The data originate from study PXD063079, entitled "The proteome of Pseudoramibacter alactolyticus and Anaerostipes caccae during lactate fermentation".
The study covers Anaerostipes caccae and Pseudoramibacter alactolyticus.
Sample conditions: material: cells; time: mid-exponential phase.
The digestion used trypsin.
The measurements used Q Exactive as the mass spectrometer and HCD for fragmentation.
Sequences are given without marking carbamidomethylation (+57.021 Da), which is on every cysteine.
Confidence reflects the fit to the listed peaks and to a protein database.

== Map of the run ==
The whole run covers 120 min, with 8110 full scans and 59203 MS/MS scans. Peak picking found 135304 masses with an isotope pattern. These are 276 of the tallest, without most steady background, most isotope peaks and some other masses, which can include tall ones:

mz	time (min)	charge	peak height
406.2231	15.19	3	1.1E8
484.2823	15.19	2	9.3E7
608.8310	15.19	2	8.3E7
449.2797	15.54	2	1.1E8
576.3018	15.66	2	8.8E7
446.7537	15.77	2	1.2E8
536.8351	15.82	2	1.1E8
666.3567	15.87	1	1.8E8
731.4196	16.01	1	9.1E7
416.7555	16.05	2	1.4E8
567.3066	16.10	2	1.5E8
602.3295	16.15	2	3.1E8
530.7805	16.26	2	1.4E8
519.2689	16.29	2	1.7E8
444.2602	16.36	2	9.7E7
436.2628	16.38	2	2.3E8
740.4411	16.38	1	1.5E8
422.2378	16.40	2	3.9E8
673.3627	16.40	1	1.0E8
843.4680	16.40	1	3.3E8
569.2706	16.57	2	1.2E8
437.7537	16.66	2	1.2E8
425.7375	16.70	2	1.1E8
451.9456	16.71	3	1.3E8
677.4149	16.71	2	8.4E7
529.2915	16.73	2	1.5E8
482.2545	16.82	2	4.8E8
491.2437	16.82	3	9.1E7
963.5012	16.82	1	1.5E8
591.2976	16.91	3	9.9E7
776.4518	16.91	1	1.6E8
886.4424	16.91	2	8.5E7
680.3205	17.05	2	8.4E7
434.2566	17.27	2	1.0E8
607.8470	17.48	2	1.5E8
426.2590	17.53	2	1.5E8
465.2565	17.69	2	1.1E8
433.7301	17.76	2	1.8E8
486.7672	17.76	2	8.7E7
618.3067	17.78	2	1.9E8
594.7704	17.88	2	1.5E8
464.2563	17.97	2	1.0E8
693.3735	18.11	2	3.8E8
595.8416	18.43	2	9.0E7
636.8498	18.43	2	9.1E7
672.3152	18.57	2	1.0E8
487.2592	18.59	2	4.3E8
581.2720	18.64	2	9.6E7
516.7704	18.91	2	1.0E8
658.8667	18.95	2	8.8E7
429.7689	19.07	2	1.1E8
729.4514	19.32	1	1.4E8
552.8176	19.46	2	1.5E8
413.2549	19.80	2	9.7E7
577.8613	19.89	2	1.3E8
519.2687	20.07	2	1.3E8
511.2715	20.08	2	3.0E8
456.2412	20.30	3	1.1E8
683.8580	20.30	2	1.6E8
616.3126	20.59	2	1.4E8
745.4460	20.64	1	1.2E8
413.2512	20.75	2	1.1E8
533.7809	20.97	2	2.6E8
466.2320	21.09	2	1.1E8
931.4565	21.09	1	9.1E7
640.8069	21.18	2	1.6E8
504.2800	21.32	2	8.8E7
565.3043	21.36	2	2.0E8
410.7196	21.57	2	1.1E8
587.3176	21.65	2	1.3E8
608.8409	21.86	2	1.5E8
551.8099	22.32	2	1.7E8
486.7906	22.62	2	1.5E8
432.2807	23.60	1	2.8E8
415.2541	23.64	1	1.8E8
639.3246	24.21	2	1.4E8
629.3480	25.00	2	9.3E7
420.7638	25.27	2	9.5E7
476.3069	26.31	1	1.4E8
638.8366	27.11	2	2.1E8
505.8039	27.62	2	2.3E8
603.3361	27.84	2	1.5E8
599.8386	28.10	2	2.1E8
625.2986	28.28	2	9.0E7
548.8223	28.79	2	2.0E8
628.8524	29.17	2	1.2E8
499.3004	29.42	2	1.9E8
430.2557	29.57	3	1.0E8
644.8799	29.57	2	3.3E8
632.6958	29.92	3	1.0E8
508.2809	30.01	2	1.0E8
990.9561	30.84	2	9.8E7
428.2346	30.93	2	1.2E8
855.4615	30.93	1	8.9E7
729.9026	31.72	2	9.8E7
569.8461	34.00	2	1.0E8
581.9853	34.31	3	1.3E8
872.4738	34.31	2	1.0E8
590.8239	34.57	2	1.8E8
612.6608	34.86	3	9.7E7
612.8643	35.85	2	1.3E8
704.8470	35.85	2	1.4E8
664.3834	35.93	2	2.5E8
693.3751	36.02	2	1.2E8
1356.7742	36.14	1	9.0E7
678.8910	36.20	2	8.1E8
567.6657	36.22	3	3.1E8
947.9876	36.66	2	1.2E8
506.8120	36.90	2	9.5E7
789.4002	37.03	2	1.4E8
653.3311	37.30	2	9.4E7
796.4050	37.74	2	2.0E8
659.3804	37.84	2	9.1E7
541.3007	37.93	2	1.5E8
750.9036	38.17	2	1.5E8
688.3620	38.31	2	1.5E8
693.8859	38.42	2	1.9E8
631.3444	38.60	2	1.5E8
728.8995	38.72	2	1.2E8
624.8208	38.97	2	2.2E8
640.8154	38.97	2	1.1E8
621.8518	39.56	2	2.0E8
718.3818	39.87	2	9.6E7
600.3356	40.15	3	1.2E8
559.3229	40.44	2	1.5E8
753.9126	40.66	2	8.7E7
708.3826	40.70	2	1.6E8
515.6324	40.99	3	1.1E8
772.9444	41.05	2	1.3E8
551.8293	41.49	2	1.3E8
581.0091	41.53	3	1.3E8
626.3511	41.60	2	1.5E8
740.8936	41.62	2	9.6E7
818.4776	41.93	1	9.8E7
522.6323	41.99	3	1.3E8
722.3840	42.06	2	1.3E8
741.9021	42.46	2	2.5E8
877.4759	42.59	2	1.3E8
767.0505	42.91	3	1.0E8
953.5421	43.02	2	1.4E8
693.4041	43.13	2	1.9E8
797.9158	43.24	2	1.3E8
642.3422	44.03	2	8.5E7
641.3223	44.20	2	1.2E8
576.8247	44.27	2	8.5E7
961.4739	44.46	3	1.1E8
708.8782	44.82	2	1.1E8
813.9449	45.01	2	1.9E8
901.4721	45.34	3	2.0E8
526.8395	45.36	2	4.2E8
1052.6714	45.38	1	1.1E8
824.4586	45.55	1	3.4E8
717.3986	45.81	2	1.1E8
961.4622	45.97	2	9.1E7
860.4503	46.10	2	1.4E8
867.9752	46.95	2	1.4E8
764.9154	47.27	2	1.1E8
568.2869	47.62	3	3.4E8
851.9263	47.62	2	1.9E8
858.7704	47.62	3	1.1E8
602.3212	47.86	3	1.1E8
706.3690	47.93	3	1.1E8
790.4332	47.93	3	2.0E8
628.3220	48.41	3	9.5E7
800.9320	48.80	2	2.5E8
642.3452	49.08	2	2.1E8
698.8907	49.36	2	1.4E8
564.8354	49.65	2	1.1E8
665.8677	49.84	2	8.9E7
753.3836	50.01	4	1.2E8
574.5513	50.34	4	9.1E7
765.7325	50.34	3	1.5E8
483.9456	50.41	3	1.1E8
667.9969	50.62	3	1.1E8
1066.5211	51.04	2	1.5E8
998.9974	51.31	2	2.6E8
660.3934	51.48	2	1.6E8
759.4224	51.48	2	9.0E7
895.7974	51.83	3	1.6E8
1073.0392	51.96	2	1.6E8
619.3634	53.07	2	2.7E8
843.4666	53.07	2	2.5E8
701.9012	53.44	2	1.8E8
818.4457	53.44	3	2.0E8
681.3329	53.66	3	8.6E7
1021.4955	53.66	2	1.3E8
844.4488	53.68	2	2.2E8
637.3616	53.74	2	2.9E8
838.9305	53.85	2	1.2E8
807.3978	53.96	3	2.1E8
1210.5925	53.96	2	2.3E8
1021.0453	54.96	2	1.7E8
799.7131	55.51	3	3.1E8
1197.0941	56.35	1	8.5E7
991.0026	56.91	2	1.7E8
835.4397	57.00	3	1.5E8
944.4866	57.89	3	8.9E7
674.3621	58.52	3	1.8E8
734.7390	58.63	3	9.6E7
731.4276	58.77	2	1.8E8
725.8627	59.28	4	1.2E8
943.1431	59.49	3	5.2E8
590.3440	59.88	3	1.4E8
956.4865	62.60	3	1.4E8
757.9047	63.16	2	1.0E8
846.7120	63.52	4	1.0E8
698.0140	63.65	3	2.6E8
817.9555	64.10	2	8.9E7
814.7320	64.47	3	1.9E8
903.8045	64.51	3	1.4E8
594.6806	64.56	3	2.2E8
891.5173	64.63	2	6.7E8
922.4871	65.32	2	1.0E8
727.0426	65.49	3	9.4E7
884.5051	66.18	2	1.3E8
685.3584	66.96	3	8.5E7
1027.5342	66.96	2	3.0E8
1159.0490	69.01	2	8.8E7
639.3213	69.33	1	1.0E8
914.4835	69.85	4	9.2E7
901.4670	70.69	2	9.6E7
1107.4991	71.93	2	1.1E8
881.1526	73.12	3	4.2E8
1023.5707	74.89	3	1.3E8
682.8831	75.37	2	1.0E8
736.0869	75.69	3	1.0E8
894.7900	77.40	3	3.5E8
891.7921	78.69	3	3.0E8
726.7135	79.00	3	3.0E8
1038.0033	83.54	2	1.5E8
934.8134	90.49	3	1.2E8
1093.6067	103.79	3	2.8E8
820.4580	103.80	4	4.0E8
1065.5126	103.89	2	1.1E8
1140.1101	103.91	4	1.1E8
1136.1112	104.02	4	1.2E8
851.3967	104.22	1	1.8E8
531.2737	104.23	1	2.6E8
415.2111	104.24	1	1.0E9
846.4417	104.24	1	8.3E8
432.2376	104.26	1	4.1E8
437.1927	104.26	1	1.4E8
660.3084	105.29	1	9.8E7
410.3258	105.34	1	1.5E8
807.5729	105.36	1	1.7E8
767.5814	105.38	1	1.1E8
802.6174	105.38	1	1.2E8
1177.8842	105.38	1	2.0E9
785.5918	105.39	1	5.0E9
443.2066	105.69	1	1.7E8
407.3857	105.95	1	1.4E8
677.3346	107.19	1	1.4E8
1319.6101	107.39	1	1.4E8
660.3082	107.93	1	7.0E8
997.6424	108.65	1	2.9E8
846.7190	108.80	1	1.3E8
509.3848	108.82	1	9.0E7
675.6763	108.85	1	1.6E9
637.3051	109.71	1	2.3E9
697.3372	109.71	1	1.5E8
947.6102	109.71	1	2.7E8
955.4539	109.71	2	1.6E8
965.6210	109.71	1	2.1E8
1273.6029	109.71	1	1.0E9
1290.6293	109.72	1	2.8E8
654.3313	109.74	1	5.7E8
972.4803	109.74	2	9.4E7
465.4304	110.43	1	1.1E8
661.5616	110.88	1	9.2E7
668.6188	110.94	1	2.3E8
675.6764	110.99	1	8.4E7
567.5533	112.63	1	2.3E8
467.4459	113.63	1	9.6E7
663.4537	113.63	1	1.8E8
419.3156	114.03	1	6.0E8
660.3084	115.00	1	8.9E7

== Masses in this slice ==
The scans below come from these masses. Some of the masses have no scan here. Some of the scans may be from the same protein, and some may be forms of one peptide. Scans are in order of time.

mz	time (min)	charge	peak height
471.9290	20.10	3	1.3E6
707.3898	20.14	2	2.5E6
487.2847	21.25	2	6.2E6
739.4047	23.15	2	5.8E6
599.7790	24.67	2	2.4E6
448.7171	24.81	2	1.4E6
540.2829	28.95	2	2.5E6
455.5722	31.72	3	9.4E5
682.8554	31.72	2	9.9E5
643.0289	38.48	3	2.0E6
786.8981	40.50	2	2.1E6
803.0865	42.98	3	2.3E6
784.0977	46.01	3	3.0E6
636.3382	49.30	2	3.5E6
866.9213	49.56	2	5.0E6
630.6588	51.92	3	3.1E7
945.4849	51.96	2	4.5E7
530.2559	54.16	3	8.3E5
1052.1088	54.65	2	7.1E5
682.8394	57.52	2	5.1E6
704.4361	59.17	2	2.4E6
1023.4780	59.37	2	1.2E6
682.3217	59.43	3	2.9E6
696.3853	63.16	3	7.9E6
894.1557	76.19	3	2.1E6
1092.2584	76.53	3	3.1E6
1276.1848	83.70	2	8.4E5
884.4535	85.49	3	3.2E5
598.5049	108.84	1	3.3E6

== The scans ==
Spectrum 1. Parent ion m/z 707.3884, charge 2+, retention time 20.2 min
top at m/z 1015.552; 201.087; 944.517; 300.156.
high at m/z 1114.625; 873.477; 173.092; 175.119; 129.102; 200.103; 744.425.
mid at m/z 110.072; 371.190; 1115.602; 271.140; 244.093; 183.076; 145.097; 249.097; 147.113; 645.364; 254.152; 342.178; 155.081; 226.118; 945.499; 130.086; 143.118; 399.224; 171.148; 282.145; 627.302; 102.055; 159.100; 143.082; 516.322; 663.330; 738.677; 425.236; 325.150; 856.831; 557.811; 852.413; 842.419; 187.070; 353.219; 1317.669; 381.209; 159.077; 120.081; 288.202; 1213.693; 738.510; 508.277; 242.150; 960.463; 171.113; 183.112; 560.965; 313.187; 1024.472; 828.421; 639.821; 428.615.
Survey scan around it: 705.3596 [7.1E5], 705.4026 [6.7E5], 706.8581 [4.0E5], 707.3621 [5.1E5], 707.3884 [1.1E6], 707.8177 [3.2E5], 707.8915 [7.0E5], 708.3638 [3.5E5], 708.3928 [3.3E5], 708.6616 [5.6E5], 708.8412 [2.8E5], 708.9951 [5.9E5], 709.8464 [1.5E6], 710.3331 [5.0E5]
Proposed peptides:
- EAVVAAEVENVKR (0.99)
From: Glutamate synthase (NADPH), homotetrameric (gltA, E6MJA8)
Annotated peaks: a1 at 102.055, AA internal at 143.082, AV-28 internal at 143.118, AV internal at 171.113, a2 at 173.092, y1 at 175.119, b2-18 at 183.076, b2 at 201.087, VAA internal at 242.150, EN internal at 244.093, b3-18 at 282.145, b3 at 300.156, VAAE internal at 371.190, b4-18 at 381.209, b4 at 399.224, y9(2+) at 508.277, y4 at 516.322, y10(2+) at 557.811, y5 at 645.364, y6 at 744.425, y7 at 873.477, y8 at 944.517, y9 at 1015.552, y10 at 1114.625, y11 at 1213.693

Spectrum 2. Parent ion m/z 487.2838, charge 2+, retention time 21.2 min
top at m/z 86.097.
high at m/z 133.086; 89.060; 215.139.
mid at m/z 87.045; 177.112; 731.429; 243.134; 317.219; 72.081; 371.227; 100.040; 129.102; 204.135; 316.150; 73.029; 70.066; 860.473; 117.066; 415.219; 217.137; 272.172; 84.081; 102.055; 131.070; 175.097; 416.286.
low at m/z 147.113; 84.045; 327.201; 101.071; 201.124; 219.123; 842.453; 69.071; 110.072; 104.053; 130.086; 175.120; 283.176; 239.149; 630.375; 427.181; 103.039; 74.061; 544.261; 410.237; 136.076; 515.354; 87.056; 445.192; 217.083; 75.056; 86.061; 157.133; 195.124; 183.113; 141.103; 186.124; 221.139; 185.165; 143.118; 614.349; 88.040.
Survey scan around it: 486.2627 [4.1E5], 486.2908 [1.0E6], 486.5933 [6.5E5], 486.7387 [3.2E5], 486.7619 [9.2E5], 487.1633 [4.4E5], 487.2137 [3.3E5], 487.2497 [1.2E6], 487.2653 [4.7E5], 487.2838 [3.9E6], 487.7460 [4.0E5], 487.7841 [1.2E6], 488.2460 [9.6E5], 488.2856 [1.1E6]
Proposed peptides:
- IETDVVIGK (0.99)
From: Glutamate synthase (NADPH), homotetrameric (gltA, E6MJA8)
Annotated peaks: immonium V at 72.081, immonium T at 74.061, immonium E-18 at 84.045, immonium K-17 at 84.081, immonium L/I at 86.097, immonium D at 88.040, immonium E at 102.055, y1-18 at 129.102, y1-17 at 130.086, y1 at 147.113, y2-18 at 186.124, y2 at 204.135, a2 at 215.139, TD internal at 217.083, b2 at 243.134, TDV internal at 316.150, y3 at 317.219, TDVV internal at 415.219, y4 at 416.286, ETDV internal at 445.192, y5 at 515.354, y6 at 630.375, y7 at 731.429, y8-18 at 842.453, y8 at 860.473

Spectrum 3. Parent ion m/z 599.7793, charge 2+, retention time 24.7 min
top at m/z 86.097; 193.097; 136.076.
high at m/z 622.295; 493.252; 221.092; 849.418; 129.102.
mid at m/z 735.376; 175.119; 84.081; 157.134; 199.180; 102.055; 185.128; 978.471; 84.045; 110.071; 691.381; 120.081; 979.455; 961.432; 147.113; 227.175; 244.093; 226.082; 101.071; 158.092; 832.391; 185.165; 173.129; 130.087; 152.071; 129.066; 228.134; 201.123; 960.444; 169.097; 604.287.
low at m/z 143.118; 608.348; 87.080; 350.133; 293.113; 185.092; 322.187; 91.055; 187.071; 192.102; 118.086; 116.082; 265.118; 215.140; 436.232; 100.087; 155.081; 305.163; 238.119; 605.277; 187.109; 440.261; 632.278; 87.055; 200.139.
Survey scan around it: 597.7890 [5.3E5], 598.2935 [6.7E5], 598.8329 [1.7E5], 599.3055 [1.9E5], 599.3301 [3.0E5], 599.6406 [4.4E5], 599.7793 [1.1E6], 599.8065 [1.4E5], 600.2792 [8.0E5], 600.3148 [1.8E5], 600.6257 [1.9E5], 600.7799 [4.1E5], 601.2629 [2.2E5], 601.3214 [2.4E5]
Proposed peptides:
- GYENLEGNFR (0.99)
From: UDP-N-acetylglucosamine 1-carboxyvinyltransferase (murA, E6MIQ0)
Annotated peaks: immonium E-18 at 84.045, immonium L/I at 86.097, immonium N at 87.055, immonium E at 102.055, immonium F at 120.081, immonium Y at 136.076, y1-17 at 158.092, y1 at 175.119, EG internal at 187.071, a2 at 193.097, NL-28 internal at 200.139, b2 at 221.092, EN-18 internal at 226.082, NL internal at 228.134, EN internal at 244.093, YE-28 internal at 265.118, YE internal at 293.113, y2-17 at 305.163, y2 at 322.187, b3 at 350.133, y3 at 436.232, y4 at 493.252, y5-18 at 604.287, y5 at 622.295, y6 at 735.376, y7-17 at 832.391, y7 at 849.418, y8-18 at 960.444, y8-17 at 961.432, y8 at 978.471

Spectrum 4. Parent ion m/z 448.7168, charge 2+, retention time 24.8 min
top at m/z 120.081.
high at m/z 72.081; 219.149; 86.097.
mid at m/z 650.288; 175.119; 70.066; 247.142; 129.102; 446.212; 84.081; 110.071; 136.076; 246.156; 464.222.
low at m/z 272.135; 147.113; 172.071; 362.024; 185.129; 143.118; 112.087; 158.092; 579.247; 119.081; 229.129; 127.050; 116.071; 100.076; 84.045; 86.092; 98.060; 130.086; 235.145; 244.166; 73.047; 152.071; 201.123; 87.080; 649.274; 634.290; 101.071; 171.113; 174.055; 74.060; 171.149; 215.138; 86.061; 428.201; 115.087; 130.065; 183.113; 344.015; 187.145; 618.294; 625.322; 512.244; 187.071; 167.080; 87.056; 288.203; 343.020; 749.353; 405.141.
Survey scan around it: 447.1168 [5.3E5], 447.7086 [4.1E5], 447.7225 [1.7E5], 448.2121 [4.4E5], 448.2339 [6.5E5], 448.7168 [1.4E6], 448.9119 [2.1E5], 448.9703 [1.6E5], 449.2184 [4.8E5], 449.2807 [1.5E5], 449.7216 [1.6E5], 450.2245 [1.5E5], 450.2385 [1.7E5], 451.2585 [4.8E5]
Proposed peptides:
- FVADW[Dioxidation]AR (0.90)
From: Glutamate synthase (NADPH), homotetrameric (gltA, E6MJA8)
Annotated peaks: immonium V at 72.081, immonium R-17 at 112.087, immonium F at 120.081, VA-28 internal at 143.118, y1-17 at 158.092, VA internal at 171.113, y1 at 175.119, AD internal at 187.071, a2 at 219.149, b2-18 at 229.129, y2 at 246.156, b2 at 247.142, ADW[Dioxidation] internal at 405.141, y3-18 at 446.212, y3 at 464.222, y4 at 579.247, y5 at 650.288, y6 at 749.353

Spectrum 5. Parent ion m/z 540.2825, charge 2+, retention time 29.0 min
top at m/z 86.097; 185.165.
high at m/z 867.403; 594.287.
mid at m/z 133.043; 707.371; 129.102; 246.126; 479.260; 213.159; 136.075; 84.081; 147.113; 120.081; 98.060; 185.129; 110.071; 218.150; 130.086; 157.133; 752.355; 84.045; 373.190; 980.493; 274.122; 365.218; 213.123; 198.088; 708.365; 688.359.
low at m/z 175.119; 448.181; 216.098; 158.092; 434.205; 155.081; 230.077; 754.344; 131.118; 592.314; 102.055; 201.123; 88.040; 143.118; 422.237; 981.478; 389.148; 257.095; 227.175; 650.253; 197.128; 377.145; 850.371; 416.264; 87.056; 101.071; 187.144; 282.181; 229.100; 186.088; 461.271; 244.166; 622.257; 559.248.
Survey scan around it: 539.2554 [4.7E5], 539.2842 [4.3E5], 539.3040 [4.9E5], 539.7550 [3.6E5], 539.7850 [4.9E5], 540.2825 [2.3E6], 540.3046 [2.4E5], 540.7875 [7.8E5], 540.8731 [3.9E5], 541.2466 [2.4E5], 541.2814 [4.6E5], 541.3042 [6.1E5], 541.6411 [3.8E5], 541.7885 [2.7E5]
Proposed peptides:
- VLCIDGGFAK (0.99)
From: Fructose-1,6-bisphosphatase class 3 (fbp, E6MHN4)
Annotated peaks: immonium K-17 at 84.081, immonium L/I at 86.097, immonium D at 88.040, immonium F at 120.081, y1-18 at 129.102, y1-17 at 130.086, immonium C(cam) at 133.043, y1 at 147.113, a2 at 185.165, y2-17 at 201.123, b2 at 213.159, y2 at 218.150, DGG internal at 230.077, LC-28 internal at 246.126, LC internal at 274.122, y3 at 365.218, b3 at 373.190, DGGF internal at 377.145, CID internal at 389.148, y4 at 422.237, y8(2+) at 434.205, y5 at 479.260, y6 at 594.287, y7 at 707.371, y8-17 at 850.371, y8 at 867.403, y9 at 980.493

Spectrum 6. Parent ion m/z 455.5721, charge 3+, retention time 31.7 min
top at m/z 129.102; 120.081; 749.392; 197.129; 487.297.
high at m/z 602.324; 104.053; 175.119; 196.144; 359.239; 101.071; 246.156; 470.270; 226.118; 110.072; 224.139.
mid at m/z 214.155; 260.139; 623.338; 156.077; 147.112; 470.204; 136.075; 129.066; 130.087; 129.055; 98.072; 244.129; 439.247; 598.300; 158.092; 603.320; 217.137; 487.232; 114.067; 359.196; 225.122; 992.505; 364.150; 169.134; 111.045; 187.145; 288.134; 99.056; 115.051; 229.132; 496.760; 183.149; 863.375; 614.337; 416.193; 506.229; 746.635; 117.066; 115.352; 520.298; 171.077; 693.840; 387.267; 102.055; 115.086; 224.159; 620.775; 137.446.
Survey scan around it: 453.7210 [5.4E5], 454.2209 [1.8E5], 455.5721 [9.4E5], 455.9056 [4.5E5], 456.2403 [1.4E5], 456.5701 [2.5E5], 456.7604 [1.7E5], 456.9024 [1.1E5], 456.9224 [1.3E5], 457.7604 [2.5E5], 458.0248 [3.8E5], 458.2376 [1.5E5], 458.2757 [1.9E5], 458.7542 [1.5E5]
Proposed peptides:
- QLMDKFDQLAR (0.99)
From: Fructose-1,6-bisphosphatase class 3 (fbp, E6MHN4)
Annotated peaks: a1 at 101.071, immonium M at 104.053, immonium F at 120.081, y1-17 at 158.092, y1 at 175.119, a2 at 214.155, b2-18 at 224.139, b2-17 at 225.122, y2-17 at 229.132, DK internal at 244.129, y2 at 246.156, y3 at 359.239, y7(2+) at 439.247, b4-18 at 470.204, y4-17 at 470.270, y4 at 487.297, y8(2+) at 496.760, b5-18 at 598.300, y5 at 602.324, y6 at 749.392, y8 at 992.505

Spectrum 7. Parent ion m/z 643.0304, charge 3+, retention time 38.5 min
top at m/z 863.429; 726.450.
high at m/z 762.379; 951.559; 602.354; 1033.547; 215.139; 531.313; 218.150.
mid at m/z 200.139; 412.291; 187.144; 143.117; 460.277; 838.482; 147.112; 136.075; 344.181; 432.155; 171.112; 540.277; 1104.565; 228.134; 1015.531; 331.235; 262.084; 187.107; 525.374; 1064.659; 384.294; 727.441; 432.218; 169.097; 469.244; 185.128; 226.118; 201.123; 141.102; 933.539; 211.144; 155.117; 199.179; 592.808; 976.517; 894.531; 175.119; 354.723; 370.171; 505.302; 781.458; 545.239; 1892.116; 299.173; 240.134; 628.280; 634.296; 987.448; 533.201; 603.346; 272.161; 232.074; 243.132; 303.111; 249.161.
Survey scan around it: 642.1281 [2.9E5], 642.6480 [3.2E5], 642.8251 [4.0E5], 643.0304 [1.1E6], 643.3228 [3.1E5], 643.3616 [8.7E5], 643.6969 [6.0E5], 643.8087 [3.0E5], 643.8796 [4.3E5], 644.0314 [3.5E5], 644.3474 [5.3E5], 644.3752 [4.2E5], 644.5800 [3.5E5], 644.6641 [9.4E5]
Proposed peptides:
- KVAIIGSGPAGLTCAAELAK (0.99)
From: Glutamate synthase (NADPH), homotetrameric (gltA, E6MJA8)
Annotated peaks: b3-18(2+) at 141.102, VA-28 internal at 143.117, y1 at 147.112, PA internal at 169.097, VA internal at 171.112, AI internal at 185.128, LT-28 internal at 187.144, y2-18 at 200.139, y2-17 at 201.123, b2-17 at 211.144, LT internal at 215.139, y2 at 218.150, GPA internal at 226.118, CA internal at 232.074, EL internal at 243.132, TC internal at 262.084, GLT internal at 272.161, CAA internal at 303.111, y3 at 331.235, b8-18(2+) at 354.723, a4 at 384.294, b4 at 412.291, CAAE internal at 432.155, y8(2+) at 432.218, y4 at 460.277, b5 at 525.374, y5 at 531.313, y12-17(2+) at 592.808, y6 at 602.354, b8 at 726.450, y7 at 762.379, y8 at 863.429, b10 at 894.531, b11-18 at 933.539, b11 at 951.559, y9 at 976.517, y10-18 at 1015.531, y10 at 1033.547, b12 at 1064.659, y11 at 1104.565

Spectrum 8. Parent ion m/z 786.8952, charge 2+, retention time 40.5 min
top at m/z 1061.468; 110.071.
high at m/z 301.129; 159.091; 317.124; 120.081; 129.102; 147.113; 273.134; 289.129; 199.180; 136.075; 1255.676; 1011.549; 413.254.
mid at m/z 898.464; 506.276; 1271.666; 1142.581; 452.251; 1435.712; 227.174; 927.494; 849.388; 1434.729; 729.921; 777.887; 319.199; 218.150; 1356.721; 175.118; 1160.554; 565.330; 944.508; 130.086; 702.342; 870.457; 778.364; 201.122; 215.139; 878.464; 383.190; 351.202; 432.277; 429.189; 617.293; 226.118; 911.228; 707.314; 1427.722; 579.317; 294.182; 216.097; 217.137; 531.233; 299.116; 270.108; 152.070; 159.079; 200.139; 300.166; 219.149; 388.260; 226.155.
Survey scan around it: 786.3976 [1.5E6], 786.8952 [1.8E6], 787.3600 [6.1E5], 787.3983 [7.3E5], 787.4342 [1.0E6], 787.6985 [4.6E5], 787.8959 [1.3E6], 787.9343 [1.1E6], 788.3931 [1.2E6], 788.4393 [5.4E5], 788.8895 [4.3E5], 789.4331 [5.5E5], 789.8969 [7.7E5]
Proposed peptides:
- ILWVPDAAATEACR (0.90)
From: Rubredoxin (HMP0721_2417, E6MK81)
Annotated peaks: immonium W at 159.091, y1 at 175.118, a2 at 199.180, b2 at 227.174, VPDA internal at 383.190, b3 at 413.254, y10(2+) at 531.233, y6 at 707.314, prec-18(2+) at 777.887, y7 at 778.364, y8 at 849.388, y10 at 1061.468, y11 at 1160.554
Further peaks fit a co-eluting peptide: DRDITTPVLMLTAK (2+, m/z 787.43): y1 at 147.113, y2 at 218.150, y3 at 319.199, b6 at 702.342, b8 at 898.464, b9 at 1011.549, b10 at 1142.581, b11 at 1255.676, b12 at 1356.721

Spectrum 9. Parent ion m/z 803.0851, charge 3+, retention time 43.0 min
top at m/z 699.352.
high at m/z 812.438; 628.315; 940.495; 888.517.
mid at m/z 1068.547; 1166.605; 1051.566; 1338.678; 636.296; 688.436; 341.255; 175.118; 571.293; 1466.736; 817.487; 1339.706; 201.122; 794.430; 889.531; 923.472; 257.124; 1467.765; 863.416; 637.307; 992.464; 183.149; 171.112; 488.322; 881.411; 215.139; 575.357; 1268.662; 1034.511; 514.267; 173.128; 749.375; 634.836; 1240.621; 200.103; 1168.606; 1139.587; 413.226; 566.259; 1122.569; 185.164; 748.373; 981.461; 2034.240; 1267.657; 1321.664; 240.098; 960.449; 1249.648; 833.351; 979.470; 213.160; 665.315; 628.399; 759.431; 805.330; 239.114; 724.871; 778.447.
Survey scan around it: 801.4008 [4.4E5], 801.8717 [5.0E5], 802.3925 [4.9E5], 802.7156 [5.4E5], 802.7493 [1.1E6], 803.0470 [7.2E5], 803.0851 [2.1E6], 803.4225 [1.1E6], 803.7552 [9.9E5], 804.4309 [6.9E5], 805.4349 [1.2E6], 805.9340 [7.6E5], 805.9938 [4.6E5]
Proposed peptides:
- KLVFSIEAYDTAQQIAGGTHTR at M+1 (0.99)
From: Thioesterase family protein (HMP0721_1148, E6MGL5)
Annotated peaks: SI-28 internal at 173.128, y1 at 175.118, LV-28 internal at 185.164, AQ internal at 200.103, SI internal at 201.122, LV internal at 213.160, TH internal at 239.114, QQ internal at 257.124, b3 at 341.255, y3 at 413.226, b4 at 488.322, y4 at 514.267, y5 at 571.293, b5 at 575.357, y6 at 628.315, b6 at 688.436, y7 at 699.352, b13-18(2+) at 724.871, y8-18 at 794.430, y8 at 812.438, b7 at 817.487, b8 at 888.517, y9-17 at 923.472, y9 at 940.495, b9 at 1051.566, y10 at 1068.547, y11-17 at 1122.569, y11 at 1139.587, b10 at 1166.605, y12 at 1240.621, b11-18 at 1249.648, b11 at 1267.657, b11 iso1 at 1268.662, b12-17 at 1321.664, b12 at 1338.678, b13 at 1466.736

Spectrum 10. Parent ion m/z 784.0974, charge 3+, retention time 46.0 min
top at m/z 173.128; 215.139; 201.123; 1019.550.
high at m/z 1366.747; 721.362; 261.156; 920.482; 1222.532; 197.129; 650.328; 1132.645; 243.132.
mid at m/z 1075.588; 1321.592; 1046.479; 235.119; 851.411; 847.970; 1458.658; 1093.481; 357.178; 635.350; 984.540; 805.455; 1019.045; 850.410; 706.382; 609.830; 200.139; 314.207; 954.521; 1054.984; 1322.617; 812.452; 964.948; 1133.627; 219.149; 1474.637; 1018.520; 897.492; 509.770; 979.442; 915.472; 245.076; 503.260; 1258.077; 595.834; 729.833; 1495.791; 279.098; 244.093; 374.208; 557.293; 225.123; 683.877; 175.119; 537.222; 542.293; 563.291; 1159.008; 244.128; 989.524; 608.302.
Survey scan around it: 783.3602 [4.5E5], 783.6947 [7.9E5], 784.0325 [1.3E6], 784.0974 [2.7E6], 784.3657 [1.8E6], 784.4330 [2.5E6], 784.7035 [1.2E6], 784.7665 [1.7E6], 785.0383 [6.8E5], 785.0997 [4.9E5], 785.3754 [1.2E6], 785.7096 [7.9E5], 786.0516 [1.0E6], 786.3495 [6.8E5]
Proposed peptides:
- TVIENVAKEPHIVDVANFLNK (0.99)
From: UDP-N-acetylglucosamine 1-carboxyvinyltransferase (murA, E6MIQ0)
Annotated peaks: a2 at 173.128, AK internal at 200.139, b2 at 201.123, IE-28 internal at 215.139, IE-18 internal at 225.123, PH internal at 235.119, IE internal at 243.132, EN internal at 244.093, y2-17 at 244.128, y2 at 261.156, b3 at 314.207, IEN internal at 357.178, b5 at 557.293, b11(2+) at 609.830, y5 at 635.350, y12(2+) at 683.877, y6 at 706.382, y7 at 805.455, y14(2+) at 812.452, y15(2+) at 847.970, y16(2+) at 897.492, y8 at 920.482, y17(2+) at 954.521, b9 at 984.540, y18(2+) at 1019.045, y9 at 1019.550, y19(2+) at 1075.588, y10 at 1132.645, y12 at 1366.747, y13 at 1495.791

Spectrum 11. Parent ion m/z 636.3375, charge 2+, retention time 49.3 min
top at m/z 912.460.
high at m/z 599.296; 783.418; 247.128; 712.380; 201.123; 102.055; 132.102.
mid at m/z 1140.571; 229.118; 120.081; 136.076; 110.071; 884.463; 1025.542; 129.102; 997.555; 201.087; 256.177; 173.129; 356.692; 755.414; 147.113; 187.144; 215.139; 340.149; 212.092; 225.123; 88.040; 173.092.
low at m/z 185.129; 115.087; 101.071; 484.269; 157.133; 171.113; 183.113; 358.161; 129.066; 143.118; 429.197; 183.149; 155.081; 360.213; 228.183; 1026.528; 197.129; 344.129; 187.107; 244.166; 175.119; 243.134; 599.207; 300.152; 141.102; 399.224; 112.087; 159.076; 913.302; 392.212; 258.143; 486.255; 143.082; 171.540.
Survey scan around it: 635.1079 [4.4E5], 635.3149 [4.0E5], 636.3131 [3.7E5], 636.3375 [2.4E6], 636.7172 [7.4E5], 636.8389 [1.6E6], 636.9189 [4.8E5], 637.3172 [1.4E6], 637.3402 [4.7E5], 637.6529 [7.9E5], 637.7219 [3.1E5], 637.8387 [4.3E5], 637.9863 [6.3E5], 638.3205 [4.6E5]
Proposed peptides:
- RVPMDLAELDI (0.99)
From: UDP-N-acetylglucosamine 1-carboxyvinyltransferase (murA, E6MIQ0)
Annotated peaks: immonium D at 88.040, immonium E at 102.055, immonium R-17 at 112.087, y1 at 132.102, LA-28 internal at 157.133, AE-28 internal at 173.092, LA internal at 185.129, VP internal at 197.129, AE internal at 201.087, EL-28 internal at 215.139, EL-18 internal at 225.123, a2 at 228.183, y2-18 at 229.118, EL internal at 243.134, y2 at 247.128, b2 at 256.177, b5(2+) at 300.152, ELD-18 internal at 340.149, PMD internal at 344.129, b6(2+) at 356.692, ELD internal at 358.161, y3 at 360.213, b7(2+) at 392.212, DLAE internal at 429.197, b4 at 484.269, b5 at 599.296, b6 at 712.380, b7 at 783.418, a8 at 884.463, b8 at 912.460, a9 at 997.555, b9 at 1025.542, b10 at 1140.571

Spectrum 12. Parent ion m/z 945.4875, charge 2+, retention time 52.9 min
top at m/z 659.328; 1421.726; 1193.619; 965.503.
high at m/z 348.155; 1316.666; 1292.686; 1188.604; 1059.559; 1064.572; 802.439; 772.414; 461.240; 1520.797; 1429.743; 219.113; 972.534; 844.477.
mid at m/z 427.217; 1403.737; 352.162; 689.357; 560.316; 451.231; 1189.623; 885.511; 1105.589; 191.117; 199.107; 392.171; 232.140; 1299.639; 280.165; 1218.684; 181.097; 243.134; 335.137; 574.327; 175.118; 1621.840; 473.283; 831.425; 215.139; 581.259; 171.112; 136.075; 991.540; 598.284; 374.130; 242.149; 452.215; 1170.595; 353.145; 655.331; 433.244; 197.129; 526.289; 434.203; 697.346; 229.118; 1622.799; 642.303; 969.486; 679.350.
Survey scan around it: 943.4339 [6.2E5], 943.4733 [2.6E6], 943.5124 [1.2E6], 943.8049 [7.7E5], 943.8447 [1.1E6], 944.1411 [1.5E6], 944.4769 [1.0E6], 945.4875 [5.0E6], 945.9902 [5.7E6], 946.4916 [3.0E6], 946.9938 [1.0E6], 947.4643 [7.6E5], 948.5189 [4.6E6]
Proposed peptides:
- AFEIIQESSLLPAVCGR (0.90)
From: Glutamate synthase (NADPH), homotetrameric (gltA, E6MJA8)
Annotated peaks: AV internal at 171.112, y1 at 175.118, a2 at 191.117, EI-28 internal at 215.139, b2 at 219.113, y2 at 232.140, IQ internal at 242.149, EI internal at 243.134, b3 at 348.155, y3 at 392.171, a4 at 433.244, b4 at 461.240, b5 at 574.327, y6-17 at 642.303, y6 at 659.328, y7 at 772.414, b7 at 831.425, y9 at 972.534, y10 at 1059.559, y11-18 at 1170.595, y11 at 1188.604, y12-17 at 1299.639, y12 at 1316.666, y13 at 1429.743

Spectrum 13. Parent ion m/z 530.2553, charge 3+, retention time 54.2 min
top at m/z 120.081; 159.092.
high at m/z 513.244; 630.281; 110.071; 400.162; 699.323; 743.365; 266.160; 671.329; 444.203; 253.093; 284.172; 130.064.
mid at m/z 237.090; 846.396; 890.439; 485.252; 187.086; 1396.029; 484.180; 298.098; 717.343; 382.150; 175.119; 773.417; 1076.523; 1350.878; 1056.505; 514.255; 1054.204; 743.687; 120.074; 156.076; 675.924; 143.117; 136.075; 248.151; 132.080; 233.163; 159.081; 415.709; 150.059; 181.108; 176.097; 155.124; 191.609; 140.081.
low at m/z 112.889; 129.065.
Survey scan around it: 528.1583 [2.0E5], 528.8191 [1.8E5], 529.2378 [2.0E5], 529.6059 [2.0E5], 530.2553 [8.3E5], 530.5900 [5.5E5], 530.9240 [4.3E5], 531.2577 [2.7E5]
Proposed peptides:
- HDFLWFLWCHK (0.99)
From: Fructose-1,6-bisphosphatase class 3 (fbp, E6MHN4)
Annotated peaks: immonium H at 110.071, immonium F at 120.081, immonium W at 159.092, b2 at 253.093, y2-18 at 266.160, y2 at 284.172, CH internal at 298.098, b3-18 at 382.150, b3 at 400.162, y3 at 444.203, a4 at 485.252, b4 at 513.244, y4 at 630.281, a5 at 671.329, b5 at 699.323, y10-18(2+) at 717.343, y5 at 743.365, b6 at 846.396, y6 at 890.439, y7 at 1076.523

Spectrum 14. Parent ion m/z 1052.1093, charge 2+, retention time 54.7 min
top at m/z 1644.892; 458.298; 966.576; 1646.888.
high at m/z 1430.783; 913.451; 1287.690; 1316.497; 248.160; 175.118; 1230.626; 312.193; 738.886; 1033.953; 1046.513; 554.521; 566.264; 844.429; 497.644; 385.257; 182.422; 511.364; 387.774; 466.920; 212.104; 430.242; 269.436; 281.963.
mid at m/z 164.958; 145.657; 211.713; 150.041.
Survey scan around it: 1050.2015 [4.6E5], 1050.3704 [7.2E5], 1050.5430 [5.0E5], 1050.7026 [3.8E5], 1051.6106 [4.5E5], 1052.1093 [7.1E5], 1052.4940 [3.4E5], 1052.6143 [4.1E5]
Proposed peptides: none found

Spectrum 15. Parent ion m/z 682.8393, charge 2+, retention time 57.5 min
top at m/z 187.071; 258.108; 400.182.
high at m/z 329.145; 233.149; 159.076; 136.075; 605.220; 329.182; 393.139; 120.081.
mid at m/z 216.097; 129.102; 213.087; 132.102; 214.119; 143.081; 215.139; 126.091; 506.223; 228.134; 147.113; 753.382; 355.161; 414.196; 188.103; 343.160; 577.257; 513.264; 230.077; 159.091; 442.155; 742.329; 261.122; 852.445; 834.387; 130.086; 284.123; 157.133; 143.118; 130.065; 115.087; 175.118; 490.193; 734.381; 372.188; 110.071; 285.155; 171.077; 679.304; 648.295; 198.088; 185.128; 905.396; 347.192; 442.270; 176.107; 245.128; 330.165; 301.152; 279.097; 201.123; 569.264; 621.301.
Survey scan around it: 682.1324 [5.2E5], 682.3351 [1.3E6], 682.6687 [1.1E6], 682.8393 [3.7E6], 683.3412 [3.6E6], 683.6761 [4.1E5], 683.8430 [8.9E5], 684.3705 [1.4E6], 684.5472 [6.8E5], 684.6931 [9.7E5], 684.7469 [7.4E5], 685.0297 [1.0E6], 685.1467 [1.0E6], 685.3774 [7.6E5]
Proposed peptides:
- DAAAAINDYLNTL (0.99)
From: Glutamate synthase (NADPH), homotetrameric (gltA, E6MJA8)
Annotated peaks: AA-28 internal at 115.087, y1 at 132.102, immonium Y at 136.075, AA internal at 143.081, AI-28 internal at 157.133, a2 at 159.076, AI internal at 185.128, b2 at 187.071, NT-28 internal at 188.103, NT-18 internal at 198.088, AAA internal at 214.119, y2-18 at 215.139, NT internal at 216.097, IN internal at 228.134, ND internal at 230.077, y2 at 233.149, b3 at 258.108, DY internal at 279.097, AAAA internal at 285.155, a4 at 301.152, b4 at 329.145, y3-18 at 329.182, y3-17 at 330.165, IND internal at 343.160, y3 at 347.192, a5 at 372.188, NDY internal at 393.139, b5 at 400.182, AIND internal at 414.196, y4-18 at 442.270, INDY internal at 506.223, b6 at 513.264, b8 at 742.329, b9 at 905.396

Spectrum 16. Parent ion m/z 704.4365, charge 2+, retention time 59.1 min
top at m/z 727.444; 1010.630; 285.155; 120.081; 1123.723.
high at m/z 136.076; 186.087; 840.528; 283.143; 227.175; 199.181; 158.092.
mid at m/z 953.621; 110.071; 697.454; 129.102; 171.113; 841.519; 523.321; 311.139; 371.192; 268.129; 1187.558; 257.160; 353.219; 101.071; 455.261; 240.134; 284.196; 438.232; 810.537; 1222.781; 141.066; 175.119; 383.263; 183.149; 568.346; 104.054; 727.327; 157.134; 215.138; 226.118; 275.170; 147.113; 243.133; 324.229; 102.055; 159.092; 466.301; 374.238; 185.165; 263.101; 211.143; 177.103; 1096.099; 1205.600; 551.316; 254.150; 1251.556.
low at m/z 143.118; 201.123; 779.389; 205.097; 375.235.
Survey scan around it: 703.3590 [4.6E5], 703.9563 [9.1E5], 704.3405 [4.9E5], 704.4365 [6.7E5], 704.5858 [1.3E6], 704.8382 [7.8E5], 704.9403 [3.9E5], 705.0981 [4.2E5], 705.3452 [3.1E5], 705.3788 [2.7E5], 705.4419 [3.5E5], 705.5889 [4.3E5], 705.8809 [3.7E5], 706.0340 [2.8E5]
Proposed peptides:
- NAVLGLIPAAILSR (0.99)
From: UDP-N-acetylglucosamine 1-carboxyvinyltransferase (murA, E6MIQ0)
Annotated peaks: AV-28 internal at 143.118, a2 at 158.092, AV internal at 171.113, y1 at 175.119, IP-28 internal at 183.149, b2 at 186.087, LI-28 internal at 199.181, LS internal at 201.123, IP internal at 211.143, LI internal at 227.175, PAA internal at 240.134, a3 at 257.160, b3-17 at 268.129, AVL internal at 284.196, b3 at 285.155, LIP internal at 324.229, IPAA internal at 353.219, y3 at 375.235, VLGL internal at 383.263, b5-17 at 438.232, b5 at 455.261, PAAIL internal at 466.301, b6-17 at 551.316, b6 at 568.346, y7 at 727.444, y8 at 840.528, y9 at 953.621, y10 at 1010.630, y11 at 1123.723, y12 at 1222.781

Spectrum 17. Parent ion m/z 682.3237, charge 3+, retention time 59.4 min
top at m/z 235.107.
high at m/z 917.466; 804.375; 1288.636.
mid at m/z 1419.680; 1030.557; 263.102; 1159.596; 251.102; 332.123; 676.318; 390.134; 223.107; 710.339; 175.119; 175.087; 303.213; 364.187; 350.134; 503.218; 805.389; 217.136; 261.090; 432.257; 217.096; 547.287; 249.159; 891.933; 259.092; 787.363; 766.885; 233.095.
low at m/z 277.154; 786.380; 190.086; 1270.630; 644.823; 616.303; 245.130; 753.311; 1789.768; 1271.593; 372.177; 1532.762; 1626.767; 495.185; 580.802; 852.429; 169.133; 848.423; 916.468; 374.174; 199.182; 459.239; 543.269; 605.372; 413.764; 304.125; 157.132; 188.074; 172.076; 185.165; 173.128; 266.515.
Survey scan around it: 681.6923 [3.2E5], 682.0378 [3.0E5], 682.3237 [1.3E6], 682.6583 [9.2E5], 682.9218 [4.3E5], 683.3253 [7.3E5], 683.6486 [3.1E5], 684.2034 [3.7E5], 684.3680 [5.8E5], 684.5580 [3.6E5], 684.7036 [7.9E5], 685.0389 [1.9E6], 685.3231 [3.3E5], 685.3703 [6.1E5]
Proposed peptides:
- DFSYIMEELIQEDEKR (0.99)
From: Fructose-1,6-bisphosphatase class 3 (fbp, E6MHN4)
Annotated peaks: y1 at 175.119, IM-28 internal at 217.136, SY-28 internal at 223.107, ME-28 internal at 233.095, a2 at 235.107, IM internal at 245.130, YI-28 internal at 249.159, SY internal at 251.102, EE internal at 259.092, ME internal at 261.090, b2 at 263.102, YI internal at 277.154, y2 at 303.213, b3-18 at 332.123, b3 at 350.134, SYI internal at 364.187, EEL internal at 372.177, IME internal at 374.174, MEE internal at 390.134, y3 at 432.257, y7(2+) at 459.239, b4-18 at 495.185, IMEE internal at 503.218, y4 at 547.287, y10(2+) at 644.823, y5 at 676.318, y11(2+) at 710.339, y12(2+) at 766.885, y6-18 at 786.380, y6-17 at 787.363, y6 at 804.375, y13(2+) at 848.423, y14(2+) at 891.933, y7 at 917.466, y8 at 1030.557, y9 at 1159.596, y10-18 at 1270.630, y10 at 1288.636, y11 at 1419.680, y12 at 1532.762

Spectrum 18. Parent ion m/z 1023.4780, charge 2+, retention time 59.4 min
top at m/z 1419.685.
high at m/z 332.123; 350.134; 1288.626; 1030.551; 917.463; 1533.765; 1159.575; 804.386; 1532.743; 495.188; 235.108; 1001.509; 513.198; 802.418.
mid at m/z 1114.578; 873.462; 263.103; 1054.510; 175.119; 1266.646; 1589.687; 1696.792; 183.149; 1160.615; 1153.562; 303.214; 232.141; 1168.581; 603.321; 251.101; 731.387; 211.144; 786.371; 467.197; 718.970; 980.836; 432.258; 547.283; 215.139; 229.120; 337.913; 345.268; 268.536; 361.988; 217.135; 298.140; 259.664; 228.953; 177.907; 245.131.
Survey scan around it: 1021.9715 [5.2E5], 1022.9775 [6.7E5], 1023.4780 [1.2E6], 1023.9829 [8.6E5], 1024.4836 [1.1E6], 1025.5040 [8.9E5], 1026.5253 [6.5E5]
Proposed peptides:
- DFSYIMEELIQEDEKR at M+1 (0.99)
From: Fructose-1,6-bisphosphatase class 3 (fbp, E6MHN4)
Annotated peaks: y1 at 175.119, IM-28 internal at 217.135, a2 at 235.108, IM internal at 245.131, SY internal at 251.101, b2 at 263.103, y2 at 303.214, b3-18 at 332.123, b3 at 350.134, y3 at 432.258, b4-18 at 495.188, b4 at 513.198, y4 at 547.283, y6-18 at 786.371, y6 at 804.386, y7 at 917.463, y8 at 1030.551, y10 at 1288.626, y11 at 1419.685, y12 at 1532.743

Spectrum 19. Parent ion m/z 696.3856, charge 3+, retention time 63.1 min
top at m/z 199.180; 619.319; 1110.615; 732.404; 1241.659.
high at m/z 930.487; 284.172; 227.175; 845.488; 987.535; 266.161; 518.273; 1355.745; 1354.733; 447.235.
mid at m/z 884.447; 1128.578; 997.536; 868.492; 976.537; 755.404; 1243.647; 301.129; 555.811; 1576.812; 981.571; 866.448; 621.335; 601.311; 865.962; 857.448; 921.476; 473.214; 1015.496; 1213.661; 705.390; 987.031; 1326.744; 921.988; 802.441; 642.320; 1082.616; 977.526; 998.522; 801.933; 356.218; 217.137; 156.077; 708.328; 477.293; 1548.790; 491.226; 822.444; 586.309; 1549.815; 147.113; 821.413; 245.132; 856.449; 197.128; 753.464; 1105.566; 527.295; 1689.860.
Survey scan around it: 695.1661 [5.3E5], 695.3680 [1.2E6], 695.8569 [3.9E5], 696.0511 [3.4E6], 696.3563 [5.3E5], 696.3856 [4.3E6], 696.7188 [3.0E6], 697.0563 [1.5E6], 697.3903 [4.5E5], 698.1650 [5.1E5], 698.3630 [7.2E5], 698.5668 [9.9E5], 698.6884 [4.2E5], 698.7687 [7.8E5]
Proposed peptides:
- LLEQIRDLEMLITAYHK at M+1 (0.99)
From: Fructose-1,6-bisphosphatase class 3 (fbp, E6MHN4)
Annotated peaks: y1 at 147.113, a2 at 199.180, ML-28 internal at 217.137, b2 at 227.175, ML internal at 245.132, y2-18 at 266.161, y2 at 284.172, YH internal at 301.129, b3 at 356.218, y3 at 447.235, TAYH internal at 473.214, y4 at 518.273, EQIR internal at 527.295, b9(2+) at 555.811, y5-18 at 601.311, y5 at 619.319, b10(2+) at 621.335, y6 at 732.404, b6 at 753.464, y13(2+) at 801.933, y13(2+) iso1 at 802.441, y7 at 845.488, y14-17(2+) at 857.448, y14(2+) at 865.962, b7 at 868.492, y15-18(2+) at 921.476, y15(2+) at 930.487, y8 at 976.537, b8 at 981.571, y16(2+) at 987.031, y16(2+) iso1 at 987.535, a9 at 1082.616, y9 at 1105.566, b9 at 1110.615, a10 at 1213.661, b10 at 1241.659, a11 at 1326.744, b11 at 1354.733, b11 iso1 at 1355.745

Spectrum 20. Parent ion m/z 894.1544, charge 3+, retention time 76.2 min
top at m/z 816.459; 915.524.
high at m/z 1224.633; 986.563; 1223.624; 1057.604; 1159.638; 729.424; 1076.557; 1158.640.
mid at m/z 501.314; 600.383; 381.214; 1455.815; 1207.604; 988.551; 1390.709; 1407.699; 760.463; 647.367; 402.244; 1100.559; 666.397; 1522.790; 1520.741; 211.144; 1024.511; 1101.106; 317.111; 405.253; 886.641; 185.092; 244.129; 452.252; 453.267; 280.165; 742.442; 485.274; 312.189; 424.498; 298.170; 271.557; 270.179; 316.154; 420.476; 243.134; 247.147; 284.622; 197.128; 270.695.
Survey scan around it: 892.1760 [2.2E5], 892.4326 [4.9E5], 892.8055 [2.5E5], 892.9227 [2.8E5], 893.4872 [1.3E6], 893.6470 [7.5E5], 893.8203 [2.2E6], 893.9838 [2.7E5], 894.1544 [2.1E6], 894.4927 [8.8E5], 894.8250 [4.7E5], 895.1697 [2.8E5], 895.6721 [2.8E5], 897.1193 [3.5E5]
Proposed peptides:
- KYLELLSNDFPSITAAVSEVVNLR at M+2 (0.99)
From: Fructose-1,6-bisphosphatase class 3 (fbp, E6MHN4)
Annotated peaks: PS internal at 185.092, LE internal at 243.134, TAA internal at 244.129, SND internal at 317.111, y3 at 402.244, b3 at 405.253, y9-17(2+) at 485.274, y4 at 501.314, y5 at 600.383, b5 at 647.367, y6 at 729.424, b6-18 at 742.442, b6 at 760.463, y7 at 816.459, y8 at 915.524, y9 at 986.563, y10 at 1057.604, b9 at 1076.557, y11 at 1158.640, y11 iso1 at 1159.638, b10 at 1223.624, b10 iso1 at 1224.633, b12-17 at 1390.709, b12 at 1407.699, y14 at 1455.815

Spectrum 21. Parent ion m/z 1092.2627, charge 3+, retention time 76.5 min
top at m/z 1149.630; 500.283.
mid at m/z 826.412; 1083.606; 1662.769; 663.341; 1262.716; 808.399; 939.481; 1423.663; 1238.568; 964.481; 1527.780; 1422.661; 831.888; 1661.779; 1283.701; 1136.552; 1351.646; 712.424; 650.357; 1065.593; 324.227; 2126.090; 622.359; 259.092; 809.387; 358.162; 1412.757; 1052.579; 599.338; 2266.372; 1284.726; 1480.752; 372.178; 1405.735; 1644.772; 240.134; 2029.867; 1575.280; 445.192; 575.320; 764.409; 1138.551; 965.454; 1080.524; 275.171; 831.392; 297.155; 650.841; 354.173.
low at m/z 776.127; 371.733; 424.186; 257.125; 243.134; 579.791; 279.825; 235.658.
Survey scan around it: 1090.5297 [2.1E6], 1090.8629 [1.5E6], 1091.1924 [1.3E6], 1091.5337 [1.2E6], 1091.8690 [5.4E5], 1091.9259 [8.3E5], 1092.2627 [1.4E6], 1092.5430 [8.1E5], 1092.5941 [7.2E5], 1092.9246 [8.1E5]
Proposed peptides:
- KVIEELGNTVSLEDLEELIPLIYYPQQK at M+1 (0.99)
From: Fructose-1,6-bisphosphatase class 3 (fbp, E6MHN4)
Annotated peaks: IE internal at 243.134, QQ internal at 257.125, EE internal at 259.092, y2 at 275.171, b3-17 at 324.227, LED internal at 358.162, IEE internal at 372.178, YYP internal at 424.186, SLED internal at 445.192, y4 at 500.283, y9(2+) at 575.320, b5 at 599.338, PLIYY internal at 650.357, y5 at 663.341, b6 at 712.424, b14(2+) at 764.409, y6-17 at 809.387, y6 at 826.412, y7 at 939.481, y8 at 1052.579, b10-18 at 1065.593, b10 at 1083.606, y9 at 1149.630, y10 at 1262.716, b12 at 1283.701, b13 at 1412.757, b14 at 1527.780

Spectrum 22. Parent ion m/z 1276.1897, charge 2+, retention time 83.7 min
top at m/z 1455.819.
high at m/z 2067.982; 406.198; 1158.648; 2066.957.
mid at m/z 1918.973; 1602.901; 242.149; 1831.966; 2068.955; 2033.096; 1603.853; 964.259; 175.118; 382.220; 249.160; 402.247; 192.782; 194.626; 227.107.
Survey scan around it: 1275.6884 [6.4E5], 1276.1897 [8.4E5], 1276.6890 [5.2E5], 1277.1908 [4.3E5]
Proposed peptides:
- YLELLSNDFPSITAAVSEVVNLR at M+1 (0.90)
From: Fructose-1,6-bisphosphatase class 3 (fbp, E6MHN4)
Annotated peaks: y1 at 175.118, AAV internal at 242.149, a2 at 249.160, y3 at 402.247, b3 at 406.198, y11 at 1158.648, y14 at 1455.819, y15 at 1602.901, y17 at 1831.966, y18 at 1918.973

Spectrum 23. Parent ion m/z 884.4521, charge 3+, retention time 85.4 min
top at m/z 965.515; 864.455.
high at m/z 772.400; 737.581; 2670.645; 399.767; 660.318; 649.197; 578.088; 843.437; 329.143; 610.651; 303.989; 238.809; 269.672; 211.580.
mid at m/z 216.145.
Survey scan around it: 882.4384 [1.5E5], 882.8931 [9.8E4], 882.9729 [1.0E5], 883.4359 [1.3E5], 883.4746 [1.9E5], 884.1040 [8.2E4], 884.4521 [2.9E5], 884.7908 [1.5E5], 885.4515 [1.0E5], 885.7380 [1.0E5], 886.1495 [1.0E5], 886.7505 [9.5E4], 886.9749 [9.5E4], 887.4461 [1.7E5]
Proposed peptides:
- AGAAM[Oxidation]VIAALVAEGESEVTGLQYIDR at M+1 (0.60)
- something unlisted (0.40)
From: UDP-N-acetylglucosamine 1-carboxyvinyltransferase (murA, E6MIQ0), if the peptide is right
Annotated peaks: b9 at 772.400, y7 at 864.455, y8 at 965.515

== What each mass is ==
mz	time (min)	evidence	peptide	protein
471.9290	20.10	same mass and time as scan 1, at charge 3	EAVVAAEVENVKR	gltA
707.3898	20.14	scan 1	EAVVAAEVENVKR	gltA
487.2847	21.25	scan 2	IETDVVIGK	gltA
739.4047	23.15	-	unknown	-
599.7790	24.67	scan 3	GYENLEGNFR	murA
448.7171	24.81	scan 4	FVADW[Dioxidation]AR	gltA
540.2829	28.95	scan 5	VLCIDGGFAK	fbp
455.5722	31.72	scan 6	QLMDKFDQLAR	fbp
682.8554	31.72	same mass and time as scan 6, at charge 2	QLMDKFDQLAR	fbp
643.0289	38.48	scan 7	KVAIIGSGPAGLTCAAELAK	gltA
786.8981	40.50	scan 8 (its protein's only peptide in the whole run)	ILWVPDAAATEACR	Rubredoxin (E6MK81) (rests on one peptide)
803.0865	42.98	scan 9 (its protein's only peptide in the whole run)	KLVFSIEAYDTAQQIAGGTHTR at M+1	Thioesterase family protein (E6MGL5) (rests on one peptide)
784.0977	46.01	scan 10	TVIENVAKEPHIVDVANFLNK	murA
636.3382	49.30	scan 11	RVPMDLAELDI	murA
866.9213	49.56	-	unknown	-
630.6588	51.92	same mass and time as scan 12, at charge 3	AFEIIQESSLLPAVCGR	gltA
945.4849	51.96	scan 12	AFEIIQESSLLPAVCGR	gltA
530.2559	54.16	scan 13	HDFLWFLWCHK	fbp
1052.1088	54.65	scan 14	unknown	-
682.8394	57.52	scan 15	DAAAAINDYLNTL	gltA
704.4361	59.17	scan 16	NAVLGLIPAAILSR	murA
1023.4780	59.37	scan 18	DFSYIMEELIQEDEKR at M+1	fbp
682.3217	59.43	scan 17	DFSYIMEELIQEDEKR	fbp
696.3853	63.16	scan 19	LLEQIRDLEMLITAYHK at M+1	fbp
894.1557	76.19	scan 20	KYLELLSNDFPSITAAVSEVVNLR at M+2	fbp
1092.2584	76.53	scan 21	KVIEELGNTVSLEDLEELIPLIYYPQQK at M+1	fbp
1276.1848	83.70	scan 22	YLELLSNDFPSITAAVSEVVNLR at M+1	fbp
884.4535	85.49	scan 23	AGAAM[Oxidation]VIAALVAEGESEVTGLQYIDR at M+1 (uncertain)	murA, if the peptide is right
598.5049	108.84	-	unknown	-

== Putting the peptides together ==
- Scans 1, 2, 4, 7, 12 and 15: 6 peptides of Glutamate synthase (NADPH), homotetrameric (gltA, E6MJA8). These scans cover residues 75-91, 120-126, 142-161, 191-203, 208-216 and 449-461 of its 461 residues.
- Scans 3, 10, 11 and 16: 4 peptides of UDP-N-acetylglucosamine 1-carboxyvinyltransferase (murA, E6MIQ0). These scans cover residues 23-36, 182-202, 400-409 and 417-427 of its 427 residues. Scan 23 may belong here too.
- Scans 5, 6, 13, 17, 18, 19, 20, 21 and 22: 8 peptides of Fructose-1,6-bisphosphatase class 3 (fbp, E6MHN4). These scans cover residues 14-37, 74-101, 148-163, 448-458, 472-482, 562-571 and 637-653 of its 662 residues.